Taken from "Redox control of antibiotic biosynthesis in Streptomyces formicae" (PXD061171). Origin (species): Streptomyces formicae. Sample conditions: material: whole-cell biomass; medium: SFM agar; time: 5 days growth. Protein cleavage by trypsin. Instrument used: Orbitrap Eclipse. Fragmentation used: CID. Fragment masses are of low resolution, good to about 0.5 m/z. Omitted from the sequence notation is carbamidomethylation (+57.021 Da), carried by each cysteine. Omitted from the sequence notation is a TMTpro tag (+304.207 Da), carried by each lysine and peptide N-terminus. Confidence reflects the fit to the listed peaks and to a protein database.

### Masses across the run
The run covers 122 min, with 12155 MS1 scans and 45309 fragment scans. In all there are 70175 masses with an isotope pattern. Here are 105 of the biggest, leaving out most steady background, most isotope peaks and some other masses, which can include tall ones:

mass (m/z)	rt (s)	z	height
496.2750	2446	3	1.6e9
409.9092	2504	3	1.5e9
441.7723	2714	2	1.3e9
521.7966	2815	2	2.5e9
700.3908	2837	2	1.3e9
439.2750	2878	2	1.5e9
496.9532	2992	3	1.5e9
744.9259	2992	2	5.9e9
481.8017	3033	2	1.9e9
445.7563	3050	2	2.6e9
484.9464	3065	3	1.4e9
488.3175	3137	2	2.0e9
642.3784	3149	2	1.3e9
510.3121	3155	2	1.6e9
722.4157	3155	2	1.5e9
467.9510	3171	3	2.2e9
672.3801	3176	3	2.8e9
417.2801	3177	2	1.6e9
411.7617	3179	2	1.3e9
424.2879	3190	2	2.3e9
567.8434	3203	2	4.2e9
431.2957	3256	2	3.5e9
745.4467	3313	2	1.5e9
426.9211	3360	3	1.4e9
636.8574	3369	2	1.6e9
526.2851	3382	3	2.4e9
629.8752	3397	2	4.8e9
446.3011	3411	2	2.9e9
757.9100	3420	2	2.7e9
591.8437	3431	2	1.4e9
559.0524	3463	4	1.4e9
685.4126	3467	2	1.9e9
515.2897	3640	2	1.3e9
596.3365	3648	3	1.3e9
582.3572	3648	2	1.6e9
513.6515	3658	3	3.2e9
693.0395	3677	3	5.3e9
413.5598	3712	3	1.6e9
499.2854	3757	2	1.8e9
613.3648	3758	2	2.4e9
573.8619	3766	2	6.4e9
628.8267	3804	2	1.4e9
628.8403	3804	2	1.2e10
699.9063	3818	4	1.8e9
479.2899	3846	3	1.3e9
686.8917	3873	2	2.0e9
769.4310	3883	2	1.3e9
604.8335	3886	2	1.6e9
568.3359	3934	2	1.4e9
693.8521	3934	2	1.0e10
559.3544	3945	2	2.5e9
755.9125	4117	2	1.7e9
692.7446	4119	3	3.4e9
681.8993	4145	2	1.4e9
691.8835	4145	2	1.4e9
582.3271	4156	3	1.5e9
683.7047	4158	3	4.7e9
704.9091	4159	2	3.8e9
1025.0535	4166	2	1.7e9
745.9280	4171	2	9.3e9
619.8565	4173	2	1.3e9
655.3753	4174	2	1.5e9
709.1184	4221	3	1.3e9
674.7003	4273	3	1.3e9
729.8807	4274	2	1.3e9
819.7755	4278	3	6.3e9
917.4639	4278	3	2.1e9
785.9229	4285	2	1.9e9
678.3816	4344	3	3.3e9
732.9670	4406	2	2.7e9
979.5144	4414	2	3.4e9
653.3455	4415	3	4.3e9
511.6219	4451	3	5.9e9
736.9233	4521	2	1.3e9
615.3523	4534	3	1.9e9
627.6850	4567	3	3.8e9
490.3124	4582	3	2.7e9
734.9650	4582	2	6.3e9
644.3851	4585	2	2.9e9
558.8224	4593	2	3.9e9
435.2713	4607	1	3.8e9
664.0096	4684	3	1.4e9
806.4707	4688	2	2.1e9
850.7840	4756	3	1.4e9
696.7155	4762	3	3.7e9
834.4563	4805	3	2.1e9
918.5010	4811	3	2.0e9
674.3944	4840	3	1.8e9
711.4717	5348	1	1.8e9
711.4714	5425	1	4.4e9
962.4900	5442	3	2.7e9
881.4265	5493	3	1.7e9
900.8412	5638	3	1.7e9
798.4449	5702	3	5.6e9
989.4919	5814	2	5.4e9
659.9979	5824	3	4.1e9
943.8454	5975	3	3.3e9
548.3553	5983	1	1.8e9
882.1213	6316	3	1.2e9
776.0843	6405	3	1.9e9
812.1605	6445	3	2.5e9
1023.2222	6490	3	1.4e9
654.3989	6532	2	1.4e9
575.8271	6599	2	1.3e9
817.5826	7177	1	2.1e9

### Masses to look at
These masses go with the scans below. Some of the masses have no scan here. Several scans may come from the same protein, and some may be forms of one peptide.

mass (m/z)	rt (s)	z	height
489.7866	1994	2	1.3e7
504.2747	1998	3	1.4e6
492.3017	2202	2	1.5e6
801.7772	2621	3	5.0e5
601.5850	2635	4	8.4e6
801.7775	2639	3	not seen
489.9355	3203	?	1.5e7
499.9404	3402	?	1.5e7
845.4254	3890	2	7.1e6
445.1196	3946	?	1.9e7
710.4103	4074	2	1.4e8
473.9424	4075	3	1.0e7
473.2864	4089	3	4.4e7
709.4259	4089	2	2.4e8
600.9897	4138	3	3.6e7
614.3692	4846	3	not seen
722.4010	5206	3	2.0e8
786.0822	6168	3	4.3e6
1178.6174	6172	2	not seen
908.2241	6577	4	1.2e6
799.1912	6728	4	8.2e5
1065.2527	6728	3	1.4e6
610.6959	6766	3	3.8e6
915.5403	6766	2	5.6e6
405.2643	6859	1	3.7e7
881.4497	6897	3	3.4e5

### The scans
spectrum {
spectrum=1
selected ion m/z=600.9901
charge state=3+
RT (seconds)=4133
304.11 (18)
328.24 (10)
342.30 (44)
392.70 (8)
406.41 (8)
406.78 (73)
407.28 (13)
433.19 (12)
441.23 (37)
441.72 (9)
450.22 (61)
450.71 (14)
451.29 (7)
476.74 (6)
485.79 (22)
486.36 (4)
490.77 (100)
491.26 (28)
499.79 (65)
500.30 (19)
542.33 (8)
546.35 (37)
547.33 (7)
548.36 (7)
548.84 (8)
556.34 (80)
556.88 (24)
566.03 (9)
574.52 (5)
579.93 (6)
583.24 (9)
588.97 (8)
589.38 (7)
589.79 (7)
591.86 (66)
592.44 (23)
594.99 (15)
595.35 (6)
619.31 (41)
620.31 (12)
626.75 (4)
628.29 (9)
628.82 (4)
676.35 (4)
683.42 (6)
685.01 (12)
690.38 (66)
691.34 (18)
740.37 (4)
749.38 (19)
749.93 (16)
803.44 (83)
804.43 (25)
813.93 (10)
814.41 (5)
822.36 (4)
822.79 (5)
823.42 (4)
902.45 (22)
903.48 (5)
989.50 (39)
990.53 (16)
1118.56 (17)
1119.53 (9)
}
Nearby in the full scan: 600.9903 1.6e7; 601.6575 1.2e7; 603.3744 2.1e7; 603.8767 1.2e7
Best hit: LGAHESVLAWEER
Certainty: 0.99
Assignments: 304.11 y2; 342.30 b4++; 406.78 b5++; 433.19 y3; 441.23 b6-H2O++; 450.22 b6++; 486.36 y8-H2O++; 490.77 b7-H2O++; 499.79 b7++; 546.35 b3; 556.34 b8++; 591.86 b9++; 594.99 precursor-H2O+++; 619.31 y4; 620.31 y4 isotope; 628.29 y10++; 683.42 b4; 685.01 b10++; 690.38 y5; 691.34 y5 isotope; 740.37 b11-H2O++; 749.38 b11++; 803.44 y6; 804.43 y6 isotope; 813.93 b12++; 902.45 y7; 903.48 y7 isotope; 989.50 y8; 990.53 y8 isotope; 1118.56 y9; 1119.53 y9 isotope

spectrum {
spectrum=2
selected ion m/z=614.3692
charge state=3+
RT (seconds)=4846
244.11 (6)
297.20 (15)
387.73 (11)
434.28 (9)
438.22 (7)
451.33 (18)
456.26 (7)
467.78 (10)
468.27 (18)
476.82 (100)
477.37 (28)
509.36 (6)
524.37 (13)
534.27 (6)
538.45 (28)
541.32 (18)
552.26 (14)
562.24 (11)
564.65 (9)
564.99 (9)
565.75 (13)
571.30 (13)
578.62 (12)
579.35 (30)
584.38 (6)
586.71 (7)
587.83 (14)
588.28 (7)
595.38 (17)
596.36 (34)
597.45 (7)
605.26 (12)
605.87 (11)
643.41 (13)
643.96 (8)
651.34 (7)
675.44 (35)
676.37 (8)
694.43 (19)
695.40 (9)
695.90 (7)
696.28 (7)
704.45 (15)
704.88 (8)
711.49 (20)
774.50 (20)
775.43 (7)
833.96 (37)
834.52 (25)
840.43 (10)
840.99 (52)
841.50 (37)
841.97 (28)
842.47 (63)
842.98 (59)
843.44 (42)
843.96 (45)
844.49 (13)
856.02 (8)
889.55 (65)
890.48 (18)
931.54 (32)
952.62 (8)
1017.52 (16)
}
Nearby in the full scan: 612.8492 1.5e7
Best hit: EAGLVDQIVAPLRR
Certainty: 0.99
Assignments: 434.28 b1; 476.82 y8++; 509.36 b7++; 524.37 y4-NH3; 541.32 y4; 562.24 b3; 565.75 b8++; 595.38 y5-NH3; 675.44 b4; 676.37 b4 isotope; 694.43 y6-NH3; 695.40 y6-NH3 isotope; 704.45 y13++; 711.49 y6; 774.50 b5; 775.43 b5 isotope; 833.96 b13++; 889.55 b6; 890.48 b6 isotope; 952.62 y8; 1017.52 b7

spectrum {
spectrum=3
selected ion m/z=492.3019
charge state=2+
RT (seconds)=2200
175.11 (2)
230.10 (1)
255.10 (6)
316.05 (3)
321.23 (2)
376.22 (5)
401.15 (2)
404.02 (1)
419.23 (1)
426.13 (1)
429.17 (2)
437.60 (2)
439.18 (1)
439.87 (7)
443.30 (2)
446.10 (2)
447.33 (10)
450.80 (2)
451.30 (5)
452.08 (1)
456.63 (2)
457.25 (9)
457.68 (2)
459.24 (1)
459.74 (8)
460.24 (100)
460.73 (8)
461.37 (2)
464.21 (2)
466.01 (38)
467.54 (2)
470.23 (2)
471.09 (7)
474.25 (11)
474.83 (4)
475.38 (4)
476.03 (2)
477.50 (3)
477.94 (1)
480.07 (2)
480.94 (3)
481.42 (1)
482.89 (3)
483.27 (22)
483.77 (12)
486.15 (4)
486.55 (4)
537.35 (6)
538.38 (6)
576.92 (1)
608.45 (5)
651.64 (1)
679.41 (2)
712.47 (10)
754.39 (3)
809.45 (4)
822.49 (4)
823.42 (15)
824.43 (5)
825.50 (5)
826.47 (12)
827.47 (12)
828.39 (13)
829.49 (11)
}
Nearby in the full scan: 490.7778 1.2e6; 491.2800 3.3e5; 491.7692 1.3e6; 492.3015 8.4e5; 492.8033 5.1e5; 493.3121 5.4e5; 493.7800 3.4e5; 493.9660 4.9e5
Best hit: AAPPAPR
Certainty: 0.98
Assignments: 175.11 y1; 255.10 y2-NH3; 376.22 b1; 447.33 b2; 483.27 precursor-H2O++; 537.35 y5; 608.45 y6; 712.47 b5; 809.45 b6

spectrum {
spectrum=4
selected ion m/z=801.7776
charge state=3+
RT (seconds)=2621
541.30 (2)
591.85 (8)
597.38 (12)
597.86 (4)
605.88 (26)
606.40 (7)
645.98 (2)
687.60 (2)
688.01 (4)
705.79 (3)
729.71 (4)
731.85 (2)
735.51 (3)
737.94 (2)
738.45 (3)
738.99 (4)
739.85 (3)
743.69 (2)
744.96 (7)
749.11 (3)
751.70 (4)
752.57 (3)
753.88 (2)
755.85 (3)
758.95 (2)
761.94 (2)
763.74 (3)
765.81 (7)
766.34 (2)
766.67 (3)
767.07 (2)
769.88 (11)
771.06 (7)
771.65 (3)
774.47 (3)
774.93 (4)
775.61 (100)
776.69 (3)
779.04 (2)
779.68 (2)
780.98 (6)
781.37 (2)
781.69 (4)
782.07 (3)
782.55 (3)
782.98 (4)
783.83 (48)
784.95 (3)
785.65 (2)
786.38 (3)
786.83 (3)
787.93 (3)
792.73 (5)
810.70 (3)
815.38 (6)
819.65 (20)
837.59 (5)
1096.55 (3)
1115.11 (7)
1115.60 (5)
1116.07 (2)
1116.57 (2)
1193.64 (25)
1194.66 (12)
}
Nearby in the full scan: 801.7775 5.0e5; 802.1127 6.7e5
Best hit: RRPAPAQEPPALPAAGSQER
Certainty: 0.90
Assignments: 597.38 y12++; 605.88 b8++; 785.65 b4; 815.38 y8; 1096.55 y11; 1193.64 y12; 1194.66 y12 isotope

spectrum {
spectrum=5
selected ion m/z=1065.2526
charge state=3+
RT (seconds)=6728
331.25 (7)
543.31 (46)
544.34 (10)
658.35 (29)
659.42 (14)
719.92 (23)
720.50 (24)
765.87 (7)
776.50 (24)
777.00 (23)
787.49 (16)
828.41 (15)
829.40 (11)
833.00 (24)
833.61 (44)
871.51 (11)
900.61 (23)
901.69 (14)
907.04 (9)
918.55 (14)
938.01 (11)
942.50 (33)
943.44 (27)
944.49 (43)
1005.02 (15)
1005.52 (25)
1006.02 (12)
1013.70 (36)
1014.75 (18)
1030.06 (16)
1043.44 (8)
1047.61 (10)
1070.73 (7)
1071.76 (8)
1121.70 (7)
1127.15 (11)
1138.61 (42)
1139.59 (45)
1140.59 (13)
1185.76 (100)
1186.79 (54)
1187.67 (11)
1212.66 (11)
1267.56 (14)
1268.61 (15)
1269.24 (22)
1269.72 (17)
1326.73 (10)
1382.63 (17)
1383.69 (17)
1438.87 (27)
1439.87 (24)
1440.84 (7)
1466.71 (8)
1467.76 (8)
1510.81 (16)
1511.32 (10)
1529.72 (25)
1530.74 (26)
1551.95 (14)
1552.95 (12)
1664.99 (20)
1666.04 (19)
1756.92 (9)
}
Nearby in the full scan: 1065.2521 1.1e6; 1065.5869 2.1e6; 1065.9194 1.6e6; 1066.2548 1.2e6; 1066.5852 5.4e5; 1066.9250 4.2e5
Best hit: LGIAGALLGDPGVLIFDEPVNGLDPDGVR
Certainty: 0.99
Assignments: 331.25 y3; 543.31 y5; 544.34 y5 isotope; 658.35 y6; 719.92 b13++; 776.50 b14++; 787.49 b6; 828.41 y8; 833.00 b15++; 900.61 b7; 901.69 b7 isotope; 907.04 b16++; 942.50 y9; 1005.52 y19++; 1013.70 b8; 1014.75 b8 isotope; 1070.73 b9; 1121.70 y11-NH3; 1138.61 y11; 1185.76 b10; 1186.79 b10 isotope; 1212.66 b22++; 1267.56 y12; 1268.61 b23++ or y25++; 1326.73 b24++; 1382.63 y13; 1383.69 y13 isotope; 1438.87 b13; 1439.87 b13 isotope; 1510.81 b28++; 1529.72 y14; 1530.74 y14 isotope; 1551.95 b14; 1552.95 b14 isotope; 1664.99 b15; 1666.04 b15 isotope

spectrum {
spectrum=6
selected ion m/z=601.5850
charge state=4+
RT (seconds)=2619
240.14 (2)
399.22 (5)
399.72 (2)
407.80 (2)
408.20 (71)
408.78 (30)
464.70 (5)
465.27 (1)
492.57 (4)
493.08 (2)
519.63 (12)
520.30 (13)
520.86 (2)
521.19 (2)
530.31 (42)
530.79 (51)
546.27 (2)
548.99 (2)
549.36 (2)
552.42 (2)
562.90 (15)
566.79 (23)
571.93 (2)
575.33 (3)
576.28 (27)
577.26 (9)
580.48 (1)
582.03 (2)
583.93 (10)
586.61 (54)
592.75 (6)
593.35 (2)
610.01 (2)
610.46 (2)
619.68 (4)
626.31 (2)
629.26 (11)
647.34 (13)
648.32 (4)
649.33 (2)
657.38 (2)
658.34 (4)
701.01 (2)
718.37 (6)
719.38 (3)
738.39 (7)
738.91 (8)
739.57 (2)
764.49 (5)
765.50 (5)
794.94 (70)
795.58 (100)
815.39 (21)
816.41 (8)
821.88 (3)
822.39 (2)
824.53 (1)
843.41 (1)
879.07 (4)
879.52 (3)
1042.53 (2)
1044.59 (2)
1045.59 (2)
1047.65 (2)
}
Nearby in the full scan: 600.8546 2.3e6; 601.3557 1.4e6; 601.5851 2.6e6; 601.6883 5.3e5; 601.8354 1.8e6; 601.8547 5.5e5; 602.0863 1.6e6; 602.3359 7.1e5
Best hit: RRPAPAQEPPALPAAGSQER
Certainty: 0.99
Assignments: 408.20 y8++; 530.79 b12+++; 562.90 b13+++; 576.28 y5; 577.26 y5 isotope; 586.61 b14+++; 629.26 b16+++ or y6-H2O; 647.34 y6; 648.32 y6 isotope; 718.37 y7; 719.38 y7 isotope; 738.91 b11++; 794.94 b12++; 815.39 y8; 816.41 y8 isotope; 879.07 b14++

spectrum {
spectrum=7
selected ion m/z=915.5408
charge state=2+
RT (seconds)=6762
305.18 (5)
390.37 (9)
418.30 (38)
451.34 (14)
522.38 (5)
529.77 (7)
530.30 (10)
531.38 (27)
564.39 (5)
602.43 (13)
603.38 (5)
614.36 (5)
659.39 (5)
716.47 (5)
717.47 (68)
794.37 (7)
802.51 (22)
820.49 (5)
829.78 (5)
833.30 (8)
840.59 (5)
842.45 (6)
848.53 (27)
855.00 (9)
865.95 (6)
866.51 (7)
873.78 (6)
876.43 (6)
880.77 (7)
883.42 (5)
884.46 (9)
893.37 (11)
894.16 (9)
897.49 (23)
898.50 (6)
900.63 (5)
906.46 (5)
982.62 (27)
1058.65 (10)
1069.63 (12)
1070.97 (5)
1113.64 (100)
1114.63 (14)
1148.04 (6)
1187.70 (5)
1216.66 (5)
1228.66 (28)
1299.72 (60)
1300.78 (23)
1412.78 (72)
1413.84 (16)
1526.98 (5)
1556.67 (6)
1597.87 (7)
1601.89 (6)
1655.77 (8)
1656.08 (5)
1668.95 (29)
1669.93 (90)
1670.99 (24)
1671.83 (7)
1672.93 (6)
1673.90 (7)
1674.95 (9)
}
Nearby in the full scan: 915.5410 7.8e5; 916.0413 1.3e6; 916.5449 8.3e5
Best hit: LIADMPILELIER
Certainty: 0.99
Assignments: 390.37 a1; 418.30 b1; 530.30 y4; 531.38 b2; 602.43 b3; 603.38 b3 isotope; 659.39 y5; 717.47 b4; 820.49 a5; 848.53 b5; 906.46 precursor-H2O++; 982.62 y8; 1058.65 b7; 1113.64 y9; 1114.63 y9 isotope; 1228.66 y10; 1299.72 y11; 1300.78 b9; 1412.78 y12; 1413.84 b10; 1526.98 b11; 1656.08 b12

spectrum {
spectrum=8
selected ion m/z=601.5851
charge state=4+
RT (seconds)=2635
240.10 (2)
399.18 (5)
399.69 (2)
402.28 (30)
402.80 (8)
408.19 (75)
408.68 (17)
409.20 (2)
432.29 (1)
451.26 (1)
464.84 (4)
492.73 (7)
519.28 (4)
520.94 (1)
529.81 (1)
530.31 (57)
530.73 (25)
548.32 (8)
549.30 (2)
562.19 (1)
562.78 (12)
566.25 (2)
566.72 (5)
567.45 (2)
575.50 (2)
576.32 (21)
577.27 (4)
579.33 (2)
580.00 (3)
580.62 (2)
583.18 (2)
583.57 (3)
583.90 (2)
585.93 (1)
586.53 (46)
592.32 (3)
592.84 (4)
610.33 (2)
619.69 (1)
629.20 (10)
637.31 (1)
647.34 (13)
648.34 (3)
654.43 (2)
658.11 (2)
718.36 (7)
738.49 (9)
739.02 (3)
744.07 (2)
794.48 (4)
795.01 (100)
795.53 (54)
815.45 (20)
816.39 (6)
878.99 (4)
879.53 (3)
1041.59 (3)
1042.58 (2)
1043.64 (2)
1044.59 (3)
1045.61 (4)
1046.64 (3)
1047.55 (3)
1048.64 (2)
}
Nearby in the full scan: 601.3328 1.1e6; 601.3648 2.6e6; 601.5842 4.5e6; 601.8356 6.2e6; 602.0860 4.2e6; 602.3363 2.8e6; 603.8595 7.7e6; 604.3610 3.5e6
The same precursor as scan 6 and at about the same time. Recurring here: that scan's b13+++, b14++, b14+++, y5, y6, y7, y8 and y8++.
Best hit: RRPAPAQEPPALPAAGSQER
Certainty: 0.99
Assignments: 408.19 y8++; 464.84 y9++; 519.28 y4; 530.31 b12+++; 562.78 b13+++; 576.32 y5; 577.27 y5 isotope; 586.53 b14+++; 629.20 b16+++ or y6-H2O; 647.34 y6; 648.34 y6 isotope; 654.43 b9++; 718.36 y7; 738.49 b11++; 795.01 b12++; 815.45 y8; 816.39 y8 isotope; 878.99 b14++; 1041.59 b18-H2O++

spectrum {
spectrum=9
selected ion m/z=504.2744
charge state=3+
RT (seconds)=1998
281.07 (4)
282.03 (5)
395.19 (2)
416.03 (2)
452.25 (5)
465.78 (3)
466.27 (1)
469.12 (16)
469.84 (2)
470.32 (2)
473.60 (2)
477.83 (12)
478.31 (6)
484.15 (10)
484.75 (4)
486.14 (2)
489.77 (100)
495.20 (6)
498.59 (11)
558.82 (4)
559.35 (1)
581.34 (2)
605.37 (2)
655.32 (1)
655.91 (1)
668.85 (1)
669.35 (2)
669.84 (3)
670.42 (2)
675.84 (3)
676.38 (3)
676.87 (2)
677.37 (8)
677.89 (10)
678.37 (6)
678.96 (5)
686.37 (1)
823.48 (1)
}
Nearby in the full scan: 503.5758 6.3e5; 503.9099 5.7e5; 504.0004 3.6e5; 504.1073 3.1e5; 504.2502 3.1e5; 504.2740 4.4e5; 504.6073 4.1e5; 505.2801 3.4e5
Best hit: none found

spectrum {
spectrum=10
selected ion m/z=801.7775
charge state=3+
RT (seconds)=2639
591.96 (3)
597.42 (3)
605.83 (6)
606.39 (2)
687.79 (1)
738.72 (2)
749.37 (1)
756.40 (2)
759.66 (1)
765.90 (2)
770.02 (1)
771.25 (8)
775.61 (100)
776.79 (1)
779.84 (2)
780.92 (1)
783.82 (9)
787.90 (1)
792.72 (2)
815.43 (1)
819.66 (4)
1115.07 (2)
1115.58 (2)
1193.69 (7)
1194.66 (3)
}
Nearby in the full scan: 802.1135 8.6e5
Best hit: RRPAPAQEPPALPAAGSQER
Certainty: 0.60
Other candidates: another sequence or form, probability 0.40
Assignments: 597.42 y12++; 605.83 b8++

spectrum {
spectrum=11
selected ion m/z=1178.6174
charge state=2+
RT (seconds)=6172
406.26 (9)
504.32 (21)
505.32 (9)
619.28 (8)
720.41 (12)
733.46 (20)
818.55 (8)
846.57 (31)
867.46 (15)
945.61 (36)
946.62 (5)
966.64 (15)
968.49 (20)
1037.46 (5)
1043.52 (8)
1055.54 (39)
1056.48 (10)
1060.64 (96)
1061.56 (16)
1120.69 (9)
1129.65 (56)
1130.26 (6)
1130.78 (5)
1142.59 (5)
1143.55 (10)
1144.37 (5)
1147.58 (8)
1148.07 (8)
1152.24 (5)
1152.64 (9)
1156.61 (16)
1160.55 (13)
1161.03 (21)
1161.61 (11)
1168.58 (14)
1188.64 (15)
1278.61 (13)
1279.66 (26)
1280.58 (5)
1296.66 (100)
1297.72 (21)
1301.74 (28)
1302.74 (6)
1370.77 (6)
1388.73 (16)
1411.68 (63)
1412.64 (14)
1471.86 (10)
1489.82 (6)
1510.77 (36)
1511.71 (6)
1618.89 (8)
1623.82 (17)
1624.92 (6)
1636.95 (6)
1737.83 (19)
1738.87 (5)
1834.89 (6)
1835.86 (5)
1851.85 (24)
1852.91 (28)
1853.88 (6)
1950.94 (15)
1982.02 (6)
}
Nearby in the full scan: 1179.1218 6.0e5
Best hit: TVNNLVDQLSTFTDEVTR
Certainty: 0.99
Assignments: 406.26 b1; 504.32 y4; 505.32 b2; 619.28 y5; 720.41 y6; 733.46 b4; 818.55 a5; 846.57 b5; 867.46 y7; 945.61 b6; 946.62 b6 isotope; 968.49 y8; 1037.46 y9-H2O; 1043.52 b7-NH3; 1055.54 y9; 1056.48 y9 isotope; 1060.64 b7; 1061.56 b7 isotope; 1168.58 y10; 1188.64 b8; 1278.61 y11-H2O; 1279.66 y11-NH3; 1280.58 y11-NH3 isotope; 1296.66 y11; 1297.72 y11 isotope; 1301.74 b9; 1302.74 b9 isotope; 1370.77 b10-H2O; 1388.73 b10; 1411.68 y12; 1412.64 y12 isotope; 1471.86 b11-H2O; 1489.82 b11; 1510.77 y13; 1511.71 y13 isotope; 1618.89 b12-H2O; 1623.82 y14; 1624.92 y14 isotope; 1636.95 b12; 1737.83 y15; 1738.87 y15 isotope; 1851.85 y16; 1950.94 y17; 1982.02 b15

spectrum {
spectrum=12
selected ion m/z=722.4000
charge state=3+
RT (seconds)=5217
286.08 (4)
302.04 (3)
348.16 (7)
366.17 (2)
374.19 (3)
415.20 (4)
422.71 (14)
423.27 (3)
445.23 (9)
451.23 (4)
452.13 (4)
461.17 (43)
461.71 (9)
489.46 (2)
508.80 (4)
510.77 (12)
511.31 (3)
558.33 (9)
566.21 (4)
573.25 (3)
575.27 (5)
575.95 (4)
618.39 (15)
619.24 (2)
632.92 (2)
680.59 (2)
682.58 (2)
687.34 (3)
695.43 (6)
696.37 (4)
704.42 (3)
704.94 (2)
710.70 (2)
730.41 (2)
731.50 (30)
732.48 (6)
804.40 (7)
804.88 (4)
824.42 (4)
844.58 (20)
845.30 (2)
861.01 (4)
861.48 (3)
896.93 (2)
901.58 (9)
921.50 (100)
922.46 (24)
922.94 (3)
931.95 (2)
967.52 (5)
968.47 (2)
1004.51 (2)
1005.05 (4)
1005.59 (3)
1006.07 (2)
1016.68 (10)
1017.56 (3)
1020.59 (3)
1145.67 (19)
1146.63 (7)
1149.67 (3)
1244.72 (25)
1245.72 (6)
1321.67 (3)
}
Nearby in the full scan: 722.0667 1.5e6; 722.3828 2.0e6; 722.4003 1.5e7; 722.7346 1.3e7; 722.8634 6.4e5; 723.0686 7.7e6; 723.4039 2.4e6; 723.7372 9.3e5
Best hit: ALEILGDEVPEHLAAAGR
Certainty: 0.99
Assignments: 374.19 y4; 422.71 b5++ or y12+++; 445.23 y5; 461.17 y9++; 489.46 b2; 510.77 y10++; 558.33 y6; 575.27 y11++; 618.39 b3; 619.24 b3 isotope; 632.92 y12++; 695.43 y7; 731.50 b4; 732.48 b4 isotope; 804.40 b12++; 824.42 y8; 844.58 b5; 861.01 b13++; 901.58 b6; 921.50 y9; 922.46 y9 isotope; 931.95 b15++; 967.52 b16++; 1016.68 b7; 1017.56 b7 isotope; 1020.59 y10; 1145.67 b8; 1146.63 b8 isotope; 1149.67 y11; 1244.72 b9; 1245.72 b9 isotope; 1321.67 y13

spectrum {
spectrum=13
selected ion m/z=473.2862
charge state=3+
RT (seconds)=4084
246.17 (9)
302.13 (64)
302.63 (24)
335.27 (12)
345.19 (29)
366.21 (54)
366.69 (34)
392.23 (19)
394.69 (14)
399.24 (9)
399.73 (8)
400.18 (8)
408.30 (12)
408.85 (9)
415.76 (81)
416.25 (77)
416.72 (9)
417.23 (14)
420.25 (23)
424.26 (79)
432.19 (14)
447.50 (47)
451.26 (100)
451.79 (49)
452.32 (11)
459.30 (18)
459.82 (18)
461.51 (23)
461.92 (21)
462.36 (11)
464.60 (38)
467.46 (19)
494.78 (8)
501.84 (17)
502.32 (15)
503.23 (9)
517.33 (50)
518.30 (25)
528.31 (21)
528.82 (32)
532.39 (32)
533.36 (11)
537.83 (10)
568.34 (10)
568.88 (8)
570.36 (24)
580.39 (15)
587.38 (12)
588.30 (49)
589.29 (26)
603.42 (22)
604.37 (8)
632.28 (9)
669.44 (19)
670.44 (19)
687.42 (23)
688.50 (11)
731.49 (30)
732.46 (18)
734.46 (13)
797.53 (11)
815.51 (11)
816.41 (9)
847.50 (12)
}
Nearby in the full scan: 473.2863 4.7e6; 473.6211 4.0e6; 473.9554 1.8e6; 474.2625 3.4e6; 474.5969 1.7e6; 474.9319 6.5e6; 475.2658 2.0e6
Best hit: NIAQVATAVAR
Certainty: 0.99
Assignments: 246.17 y2; 345.19 y3; 399.24 y4-NH3 or y8-H2O++; 408.30 y8++; 415.76 b5++; 416.25 y4; 451.26 b6++; 467.46 precursor-H2O+++; 501.84 b7++; 517.33 y5; 532.39 b2; 533.36 b2 isotope; 588.30 y6; 603.42 b3; 604.37 b3 isotope; 687.42 y7; 688.50 y7 isotope; 731.49 b4; 732.46 b4 isotope; 815.51 y8

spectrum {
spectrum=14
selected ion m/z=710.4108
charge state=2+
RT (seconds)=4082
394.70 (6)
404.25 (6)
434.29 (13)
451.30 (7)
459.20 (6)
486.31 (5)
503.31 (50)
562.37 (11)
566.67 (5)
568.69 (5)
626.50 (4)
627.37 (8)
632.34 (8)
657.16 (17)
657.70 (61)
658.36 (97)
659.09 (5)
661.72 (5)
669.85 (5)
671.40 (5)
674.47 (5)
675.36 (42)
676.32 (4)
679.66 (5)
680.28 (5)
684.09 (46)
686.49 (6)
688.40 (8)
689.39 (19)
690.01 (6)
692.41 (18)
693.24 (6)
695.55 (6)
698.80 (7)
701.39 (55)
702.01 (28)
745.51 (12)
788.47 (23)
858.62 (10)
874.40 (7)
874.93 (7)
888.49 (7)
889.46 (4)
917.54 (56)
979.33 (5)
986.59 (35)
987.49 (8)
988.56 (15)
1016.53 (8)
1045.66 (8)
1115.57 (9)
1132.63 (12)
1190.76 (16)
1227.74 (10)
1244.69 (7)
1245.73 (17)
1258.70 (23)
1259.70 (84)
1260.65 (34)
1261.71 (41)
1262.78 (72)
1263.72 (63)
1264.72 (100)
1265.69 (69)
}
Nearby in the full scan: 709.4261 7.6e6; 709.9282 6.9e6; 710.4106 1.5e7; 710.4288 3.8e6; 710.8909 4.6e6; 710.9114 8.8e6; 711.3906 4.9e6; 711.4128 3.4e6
Best hit: EQLLEAGSLR
Certainty: 0.99
Assignments: 434.29 b1; 486.31 y5-NH3; 503.31 y5; 562.37 b2; 632.34 y6; 658.36 b3-NH3; 675.36 b3; 676.32 b3 isotope; 701.39 precursor-H2O++; 745.51 y7; 788.47 b4; 858.62 y8; 917.54 b5; 986.59 y9; 987.49 y9 isotope; 988.56 b6; 1045.66 b7; 1115.57 b8-NH3; 1132.63 b8; 1227.74 b9-H2O; 1245.73 b9

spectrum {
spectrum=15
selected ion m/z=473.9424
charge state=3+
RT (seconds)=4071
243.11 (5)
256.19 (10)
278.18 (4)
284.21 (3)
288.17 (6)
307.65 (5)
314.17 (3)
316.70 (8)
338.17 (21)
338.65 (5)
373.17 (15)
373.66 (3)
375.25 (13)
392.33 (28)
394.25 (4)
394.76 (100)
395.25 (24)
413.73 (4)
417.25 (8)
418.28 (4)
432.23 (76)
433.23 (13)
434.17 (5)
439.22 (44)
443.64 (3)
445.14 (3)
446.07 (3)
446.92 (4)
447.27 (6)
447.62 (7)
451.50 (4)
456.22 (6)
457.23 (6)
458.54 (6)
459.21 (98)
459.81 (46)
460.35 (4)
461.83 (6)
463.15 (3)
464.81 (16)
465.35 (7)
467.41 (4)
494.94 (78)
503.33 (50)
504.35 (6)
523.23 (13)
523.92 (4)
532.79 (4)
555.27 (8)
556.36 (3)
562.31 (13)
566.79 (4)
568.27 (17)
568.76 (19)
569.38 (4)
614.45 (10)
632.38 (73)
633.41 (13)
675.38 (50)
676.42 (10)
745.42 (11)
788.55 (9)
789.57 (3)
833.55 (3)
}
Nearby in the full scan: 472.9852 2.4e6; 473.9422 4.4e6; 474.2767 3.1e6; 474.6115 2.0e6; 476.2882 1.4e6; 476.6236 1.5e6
Same neutral mass as scan 14, in a different charge state and at about the same time. Shared peaks include scan 14's b2, b3, b4, y5, y6 and y7.
Best hit: EQLLEAGSLR
Certainty: 0.99
Assignments: 288.17 y2; 316.70 y6++; 338.17 b3++; 373.17 y7++; 375.25 y3; 394.76 b4++; 432.23 y4; 433.23 y4 isotope; 459.21 b5++; 494.94 b6++; 503.33 y5; 504.35 y5 isotope; 523.23 b7++; 562.31 b2; 566.79 b8++; 614.45 b9-H2O++; 632.38 y6; 633.41 y6 isotope; 675.38 b3; 676.42 b3 isotope; 745.42 y7; 788.55 b4; 789.57 b4 isotope

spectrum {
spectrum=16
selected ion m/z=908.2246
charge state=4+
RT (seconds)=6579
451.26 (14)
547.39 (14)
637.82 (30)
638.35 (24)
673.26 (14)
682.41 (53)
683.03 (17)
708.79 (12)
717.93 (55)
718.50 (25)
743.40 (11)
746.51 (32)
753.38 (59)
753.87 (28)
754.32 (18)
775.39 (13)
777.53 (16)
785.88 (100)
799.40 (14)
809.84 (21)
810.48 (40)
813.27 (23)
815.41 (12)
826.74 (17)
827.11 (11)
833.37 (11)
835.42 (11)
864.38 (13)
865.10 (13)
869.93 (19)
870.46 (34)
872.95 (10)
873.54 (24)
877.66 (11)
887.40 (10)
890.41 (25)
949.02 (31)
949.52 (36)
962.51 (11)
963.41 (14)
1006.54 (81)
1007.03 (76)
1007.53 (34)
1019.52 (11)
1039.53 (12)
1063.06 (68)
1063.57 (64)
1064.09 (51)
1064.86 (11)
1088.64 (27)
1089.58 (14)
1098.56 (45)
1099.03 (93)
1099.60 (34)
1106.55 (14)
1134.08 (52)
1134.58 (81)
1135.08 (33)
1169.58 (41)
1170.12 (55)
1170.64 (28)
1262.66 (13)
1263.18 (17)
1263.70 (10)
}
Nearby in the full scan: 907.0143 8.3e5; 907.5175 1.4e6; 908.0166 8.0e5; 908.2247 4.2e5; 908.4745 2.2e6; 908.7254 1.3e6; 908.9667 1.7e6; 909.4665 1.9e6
Best hit: LEAGASEGSWAAAIDASNALVDDLVRPVSEVGR
Certainty: 0.99
Assignments: 547.39 b2 or y5; 743.40 y7; 746.51 b5; 777.53 y14++; 815.41 b6-H2O; 833.37 b6; 870.46 y16++; 890.41 y26+++; 949.02 y18++; 962.51 b7; 1006.54 y19++; 1019.52 b8; 1063.06 y20++; 1088.64 b9-H2O; 1089.58 b9-H2O isotope; 1099.03 y21++; 1106.55 b9; 1134.58 y22++; 1170.12 y23++; 1262.66 y24++

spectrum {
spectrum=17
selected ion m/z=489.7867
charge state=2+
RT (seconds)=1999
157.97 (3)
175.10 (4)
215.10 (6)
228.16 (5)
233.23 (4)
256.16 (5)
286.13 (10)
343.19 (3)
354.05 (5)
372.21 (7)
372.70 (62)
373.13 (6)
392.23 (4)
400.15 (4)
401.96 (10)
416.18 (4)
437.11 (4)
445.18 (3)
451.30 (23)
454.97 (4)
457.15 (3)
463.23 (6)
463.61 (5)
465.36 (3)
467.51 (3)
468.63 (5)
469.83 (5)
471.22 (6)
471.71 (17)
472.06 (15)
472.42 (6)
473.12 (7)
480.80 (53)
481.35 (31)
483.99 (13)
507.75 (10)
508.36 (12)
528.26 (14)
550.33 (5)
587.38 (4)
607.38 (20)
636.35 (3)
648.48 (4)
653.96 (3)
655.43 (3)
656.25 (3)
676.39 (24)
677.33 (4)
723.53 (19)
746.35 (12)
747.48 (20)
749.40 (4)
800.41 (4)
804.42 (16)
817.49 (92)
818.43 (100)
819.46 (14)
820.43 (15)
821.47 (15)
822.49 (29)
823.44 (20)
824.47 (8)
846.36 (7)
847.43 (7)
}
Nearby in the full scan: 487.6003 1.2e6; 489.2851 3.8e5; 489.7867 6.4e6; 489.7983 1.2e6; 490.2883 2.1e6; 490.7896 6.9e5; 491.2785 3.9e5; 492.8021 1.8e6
Best hit: SNGIAGR
Certainty: 0.99
Assignments: 175.10 y1; 215.10 y2-NH3; 286.13 y3-NH3; 392.23 b1; 416.18 y4; 480.80 precursor-H2O++; 587.38 y6; 676.39 b4; 677.33 b4 isotope; 747.48 b5; 804.42 b6

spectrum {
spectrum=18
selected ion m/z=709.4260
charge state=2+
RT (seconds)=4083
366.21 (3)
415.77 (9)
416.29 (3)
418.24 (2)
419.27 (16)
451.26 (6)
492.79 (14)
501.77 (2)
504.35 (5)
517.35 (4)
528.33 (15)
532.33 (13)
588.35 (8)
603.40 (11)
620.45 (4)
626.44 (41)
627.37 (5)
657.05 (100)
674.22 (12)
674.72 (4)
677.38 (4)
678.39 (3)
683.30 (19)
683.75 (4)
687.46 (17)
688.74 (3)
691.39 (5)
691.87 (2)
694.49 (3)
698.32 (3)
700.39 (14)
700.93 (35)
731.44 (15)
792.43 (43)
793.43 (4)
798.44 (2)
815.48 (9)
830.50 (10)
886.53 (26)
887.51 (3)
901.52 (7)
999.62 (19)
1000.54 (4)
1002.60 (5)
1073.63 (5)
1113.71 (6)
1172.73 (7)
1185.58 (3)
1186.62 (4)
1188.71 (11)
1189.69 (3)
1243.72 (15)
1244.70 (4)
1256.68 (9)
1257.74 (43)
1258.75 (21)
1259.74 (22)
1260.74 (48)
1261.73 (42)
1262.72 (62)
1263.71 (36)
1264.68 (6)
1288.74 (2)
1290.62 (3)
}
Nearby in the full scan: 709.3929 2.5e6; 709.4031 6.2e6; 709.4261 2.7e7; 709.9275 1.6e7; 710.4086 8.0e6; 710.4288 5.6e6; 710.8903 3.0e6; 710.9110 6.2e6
The same neutral mass as scan 13, at another charge and at about the same time. The peaks in common include that scan's b2, b3, b4, y4, y5, y6, y7 and y8.
Best hit: NIAQVATAVAR
Certainty: 0.99
Assignments: 416.29 y4; 419.27 b1; 504.35 a2; 517.35 y5; 532.33 b2; 588.35 y6; 603.40 b3; 687.46 y7; 700.39 precursor-H2O++; 731.44 b4; 798.44 y8-NH3; 815.48 y8; 830.50 b5; 886.53 y9; 887.51 y9 isotope; 901.52 b6; 999.62 y10; 1000.54 y10 isotope; 1002.60 b7; 1073.63 b8; 1172.73 b9; 1243.72 b10; 1244.70 b10 isotope

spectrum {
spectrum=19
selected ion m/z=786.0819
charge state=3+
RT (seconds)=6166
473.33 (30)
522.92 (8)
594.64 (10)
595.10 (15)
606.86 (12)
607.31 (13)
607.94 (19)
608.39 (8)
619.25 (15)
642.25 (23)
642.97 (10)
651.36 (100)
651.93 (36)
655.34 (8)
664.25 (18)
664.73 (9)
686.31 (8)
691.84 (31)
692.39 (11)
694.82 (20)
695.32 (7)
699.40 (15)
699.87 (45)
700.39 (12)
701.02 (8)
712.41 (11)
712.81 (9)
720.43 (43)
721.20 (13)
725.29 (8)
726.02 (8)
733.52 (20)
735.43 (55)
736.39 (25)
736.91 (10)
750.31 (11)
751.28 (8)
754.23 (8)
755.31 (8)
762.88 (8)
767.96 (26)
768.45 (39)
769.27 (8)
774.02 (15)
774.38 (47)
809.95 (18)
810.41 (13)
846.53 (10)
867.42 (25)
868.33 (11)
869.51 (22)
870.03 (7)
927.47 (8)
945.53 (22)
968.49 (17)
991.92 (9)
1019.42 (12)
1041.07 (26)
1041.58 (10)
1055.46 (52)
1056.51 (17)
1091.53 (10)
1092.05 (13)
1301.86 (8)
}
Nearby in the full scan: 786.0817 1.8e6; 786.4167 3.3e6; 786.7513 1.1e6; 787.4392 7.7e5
The same neutral mass as scan 11, in a different charge state and at about the same time. The peaks in common include scan 11's b5, b6, b9, y5, y6, y7, y8 and y9.
Best hit: TVNNLVDQLSTFTDEVTR
Certainty: 0.90
Assignments: 619.25 y5; 651.36 b9++; 694.82 b10++; 720.43 y6; 733.52 b4; 809.95 b12-H2O++; 846.53 b5; 867.42 y7; 868.33 y7 isotope; 869.51 y15++ or b13++; 945.53 b6; 968.49 y8; 1041.07 b16++; 1055.46 y9; 1056.51 y9 isotope; 1092.05 b17++; 1301.86 b9

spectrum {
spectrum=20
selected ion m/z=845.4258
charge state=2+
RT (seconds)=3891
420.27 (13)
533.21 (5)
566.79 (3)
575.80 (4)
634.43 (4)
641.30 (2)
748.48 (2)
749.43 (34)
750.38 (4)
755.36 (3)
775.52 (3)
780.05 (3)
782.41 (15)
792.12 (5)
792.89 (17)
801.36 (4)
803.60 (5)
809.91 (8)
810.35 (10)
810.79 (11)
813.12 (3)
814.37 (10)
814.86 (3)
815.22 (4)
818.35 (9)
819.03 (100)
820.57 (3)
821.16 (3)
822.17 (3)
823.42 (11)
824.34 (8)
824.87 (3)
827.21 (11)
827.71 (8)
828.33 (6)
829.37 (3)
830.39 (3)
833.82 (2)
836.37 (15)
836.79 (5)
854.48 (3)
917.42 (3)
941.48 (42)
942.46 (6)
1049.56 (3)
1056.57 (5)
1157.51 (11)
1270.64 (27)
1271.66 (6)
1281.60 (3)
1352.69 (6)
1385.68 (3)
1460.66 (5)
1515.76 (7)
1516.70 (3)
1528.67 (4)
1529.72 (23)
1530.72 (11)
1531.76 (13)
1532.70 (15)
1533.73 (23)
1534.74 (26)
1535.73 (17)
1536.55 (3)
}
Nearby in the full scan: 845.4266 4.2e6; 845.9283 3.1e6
Best hit: DLTDSVNTMAYR
Certainty: 0.99
Assignments: 420.27 b1; 533.21 b2; 634.43 b3; 641.30 y5; 749.43 b4; 750.38 b4 isotope; 755.36 y6; 818.35 b5-H2O; 854.48 y7; 917.42 b6-H2O; 941.48 y8; 942.46 y8 isotope; 1049.56 b7; 1056.57 y9; 1157.51 y10; 1270.64 y11; 1271.66 y11 isotope; 1281.60 b9; 1352.69 b10; 1515.76 b11; 1516.70 b11 isotope

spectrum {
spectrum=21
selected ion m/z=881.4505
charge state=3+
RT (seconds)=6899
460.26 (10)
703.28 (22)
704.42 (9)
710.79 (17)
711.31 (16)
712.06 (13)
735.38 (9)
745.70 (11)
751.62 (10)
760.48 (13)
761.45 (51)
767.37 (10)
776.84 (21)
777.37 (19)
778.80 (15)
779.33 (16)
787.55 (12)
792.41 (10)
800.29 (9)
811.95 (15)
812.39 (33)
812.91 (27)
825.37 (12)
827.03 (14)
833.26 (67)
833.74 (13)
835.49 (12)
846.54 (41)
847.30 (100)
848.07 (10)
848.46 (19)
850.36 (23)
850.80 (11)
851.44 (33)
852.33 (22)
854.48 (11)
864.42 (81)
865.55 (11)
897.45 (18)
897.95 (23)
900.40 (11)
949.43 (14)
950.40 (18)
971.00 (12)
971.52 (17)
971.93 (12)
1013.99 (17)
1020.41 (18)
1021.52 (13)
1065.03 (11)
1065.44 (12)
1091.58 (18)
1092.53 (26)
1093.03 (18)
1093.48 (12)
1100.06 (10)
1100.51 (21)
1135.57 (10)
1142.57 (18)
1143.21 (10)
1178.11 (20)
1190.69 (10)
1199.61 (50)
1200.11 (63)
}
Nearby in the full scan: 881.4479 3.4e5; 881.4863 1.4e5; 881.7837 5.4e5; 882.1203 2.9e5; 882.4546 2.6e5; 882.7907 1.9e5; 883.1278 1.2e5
Best hit: LTVSGDDVMSEIAAVFNEVADR
Certainty: 0.90
Assignments: 460.26 y4; 703.28 y6; 704.42 y6 isotope; 710.79 y13++ or b11-H2O++; 767.37 b12-H2O++ or y14-H2O++; 776.84 y14++ or b12++; 812.39 b13++; 847.30 b14++; 850.36 y7; 949.43 y8; 1020.41 y9; 1021.52 y9 isotope; 1091.58 b8 or y10

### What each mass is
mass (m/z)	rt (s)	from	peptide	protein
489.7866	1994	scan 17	SNGIAGR	Putative ABC transporter ATP-binding protein (A0A291Q2E5)
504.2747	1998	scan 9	unlabelled	-
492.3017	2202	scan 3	AAPPAPR	Circadian input-output histidine kinase CikA (A0A291QHD3)
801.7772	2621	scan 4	RRPAPAQEPPALPAAGSQER	Circadian input-output histidine kinase CikA (A0A291QHD3)
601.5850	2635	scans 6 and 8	RRPAPAQEPPALPAAGSQER	Circadian input-output histidine kinase CikA (A0A291QHD3)
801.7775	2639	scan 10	RRPAPAQEPPALPAAGSQER (uncertain)	Circadian input-output histidine kinase CikA (A0A291QHD3), if the peptide is right
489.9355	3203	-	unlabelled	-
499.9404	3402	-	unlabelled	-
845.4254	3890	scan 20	DLTDSVNTMAYR	Circadian input-output histidine kinase CikA (A0A291QHD3)
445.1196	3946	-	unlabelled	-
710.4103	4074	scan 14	EQLLEAGSLR	Circadian input-output histidine kinase CikA (A0A291QHD3)
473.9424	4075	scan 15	EQLLEAGSLR	Circadian input-output histidine kinase CikA (A0A291QHD3)
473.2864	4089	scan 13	NIAQVATAVAR	Circadian input-output histidine kinase CikA (A0A291QHD3)
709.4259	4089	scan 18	NIAQVATAVAR	Circadian input-output histidine kinase CikA (A0A291QHD3)
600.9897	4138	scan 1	LGAHESVLAWEER	whiA
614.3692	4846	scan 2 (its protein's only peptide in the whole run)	EAGLVDQIVAPLRR	Transcriptional regulator, MerR family (A0A291Q2Z2) (rests on one peptide)
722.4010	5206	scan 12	ALEILGDEVPEHLAAAGR	whiA
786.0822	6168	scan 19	TVNNLVDQLSTFTDEVTR	Circadian input-output histidine kinase CikA (A0A291QHD3)
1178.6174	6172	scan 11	TVNNLVDQLSTFTDEVTR	Circadian input-output histidine kinase CikA (A0A291QHD3)
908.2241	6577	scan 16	LEAGASEGSWAAAIDASNALVDDLVRPVSEVGR	Circadian input-output histidine kinase CikA (A0A291QHD3)
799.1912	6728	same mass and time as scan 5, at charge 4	LGIAGALLGDPGVLIFDEPVNGLDPDGVR	Putative ABC transporter ATP-binding protein (A0A291Q2E5)
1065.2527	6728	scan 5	LGIAGALLGDPGVLIFDEPVNGLDPDGVR	Putative ABC transporter ATP-binding protein (A0A291Q2E5)
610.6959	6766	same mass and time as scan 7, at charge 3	LIADMPILELIER	Putative ABC transporter ATP-binding protein (A0A291Q2E5)
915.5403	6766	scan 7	LIADMPILELIER	Putative ABC transporter ATP-binding protein (A0A291Q2E5)
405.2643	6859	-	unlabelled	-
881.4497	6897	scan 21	LTVSGDDVMSEIAAVFNEVADR	Circadian input-output histidine kinase CikA (A0A291QHD3)

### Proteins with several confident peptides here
- Scans 1 and 12: 2 peptides of Probable cell division protein WhiA (whiA, A0A291Q574). These scans cover residues 199-211 and 249-266 of its 333 residues.
- Scans 3, 4, 6, 8, 11, 13, 14, 15, 16, 18, 19, 20 and 21: 8 peptides of Circadian input-output histidine kinase CikA (KY5_5876, A0A291QHD3). These scans cover residues 58-79, 104-136, 174-191, 217-228, 695-705, 1518-1527, 1621-1627 and 1665-1684 of its 1829 residues. Scan 10 may belong here too.
- Scans 5, 7 and 17: 3 peptides of Putative ABC transporter ATP-binding protein (KY5_0647, A0A291Q2E5). These scans cover residues 100-106, 136-164 and 205-217 of its 314 residues.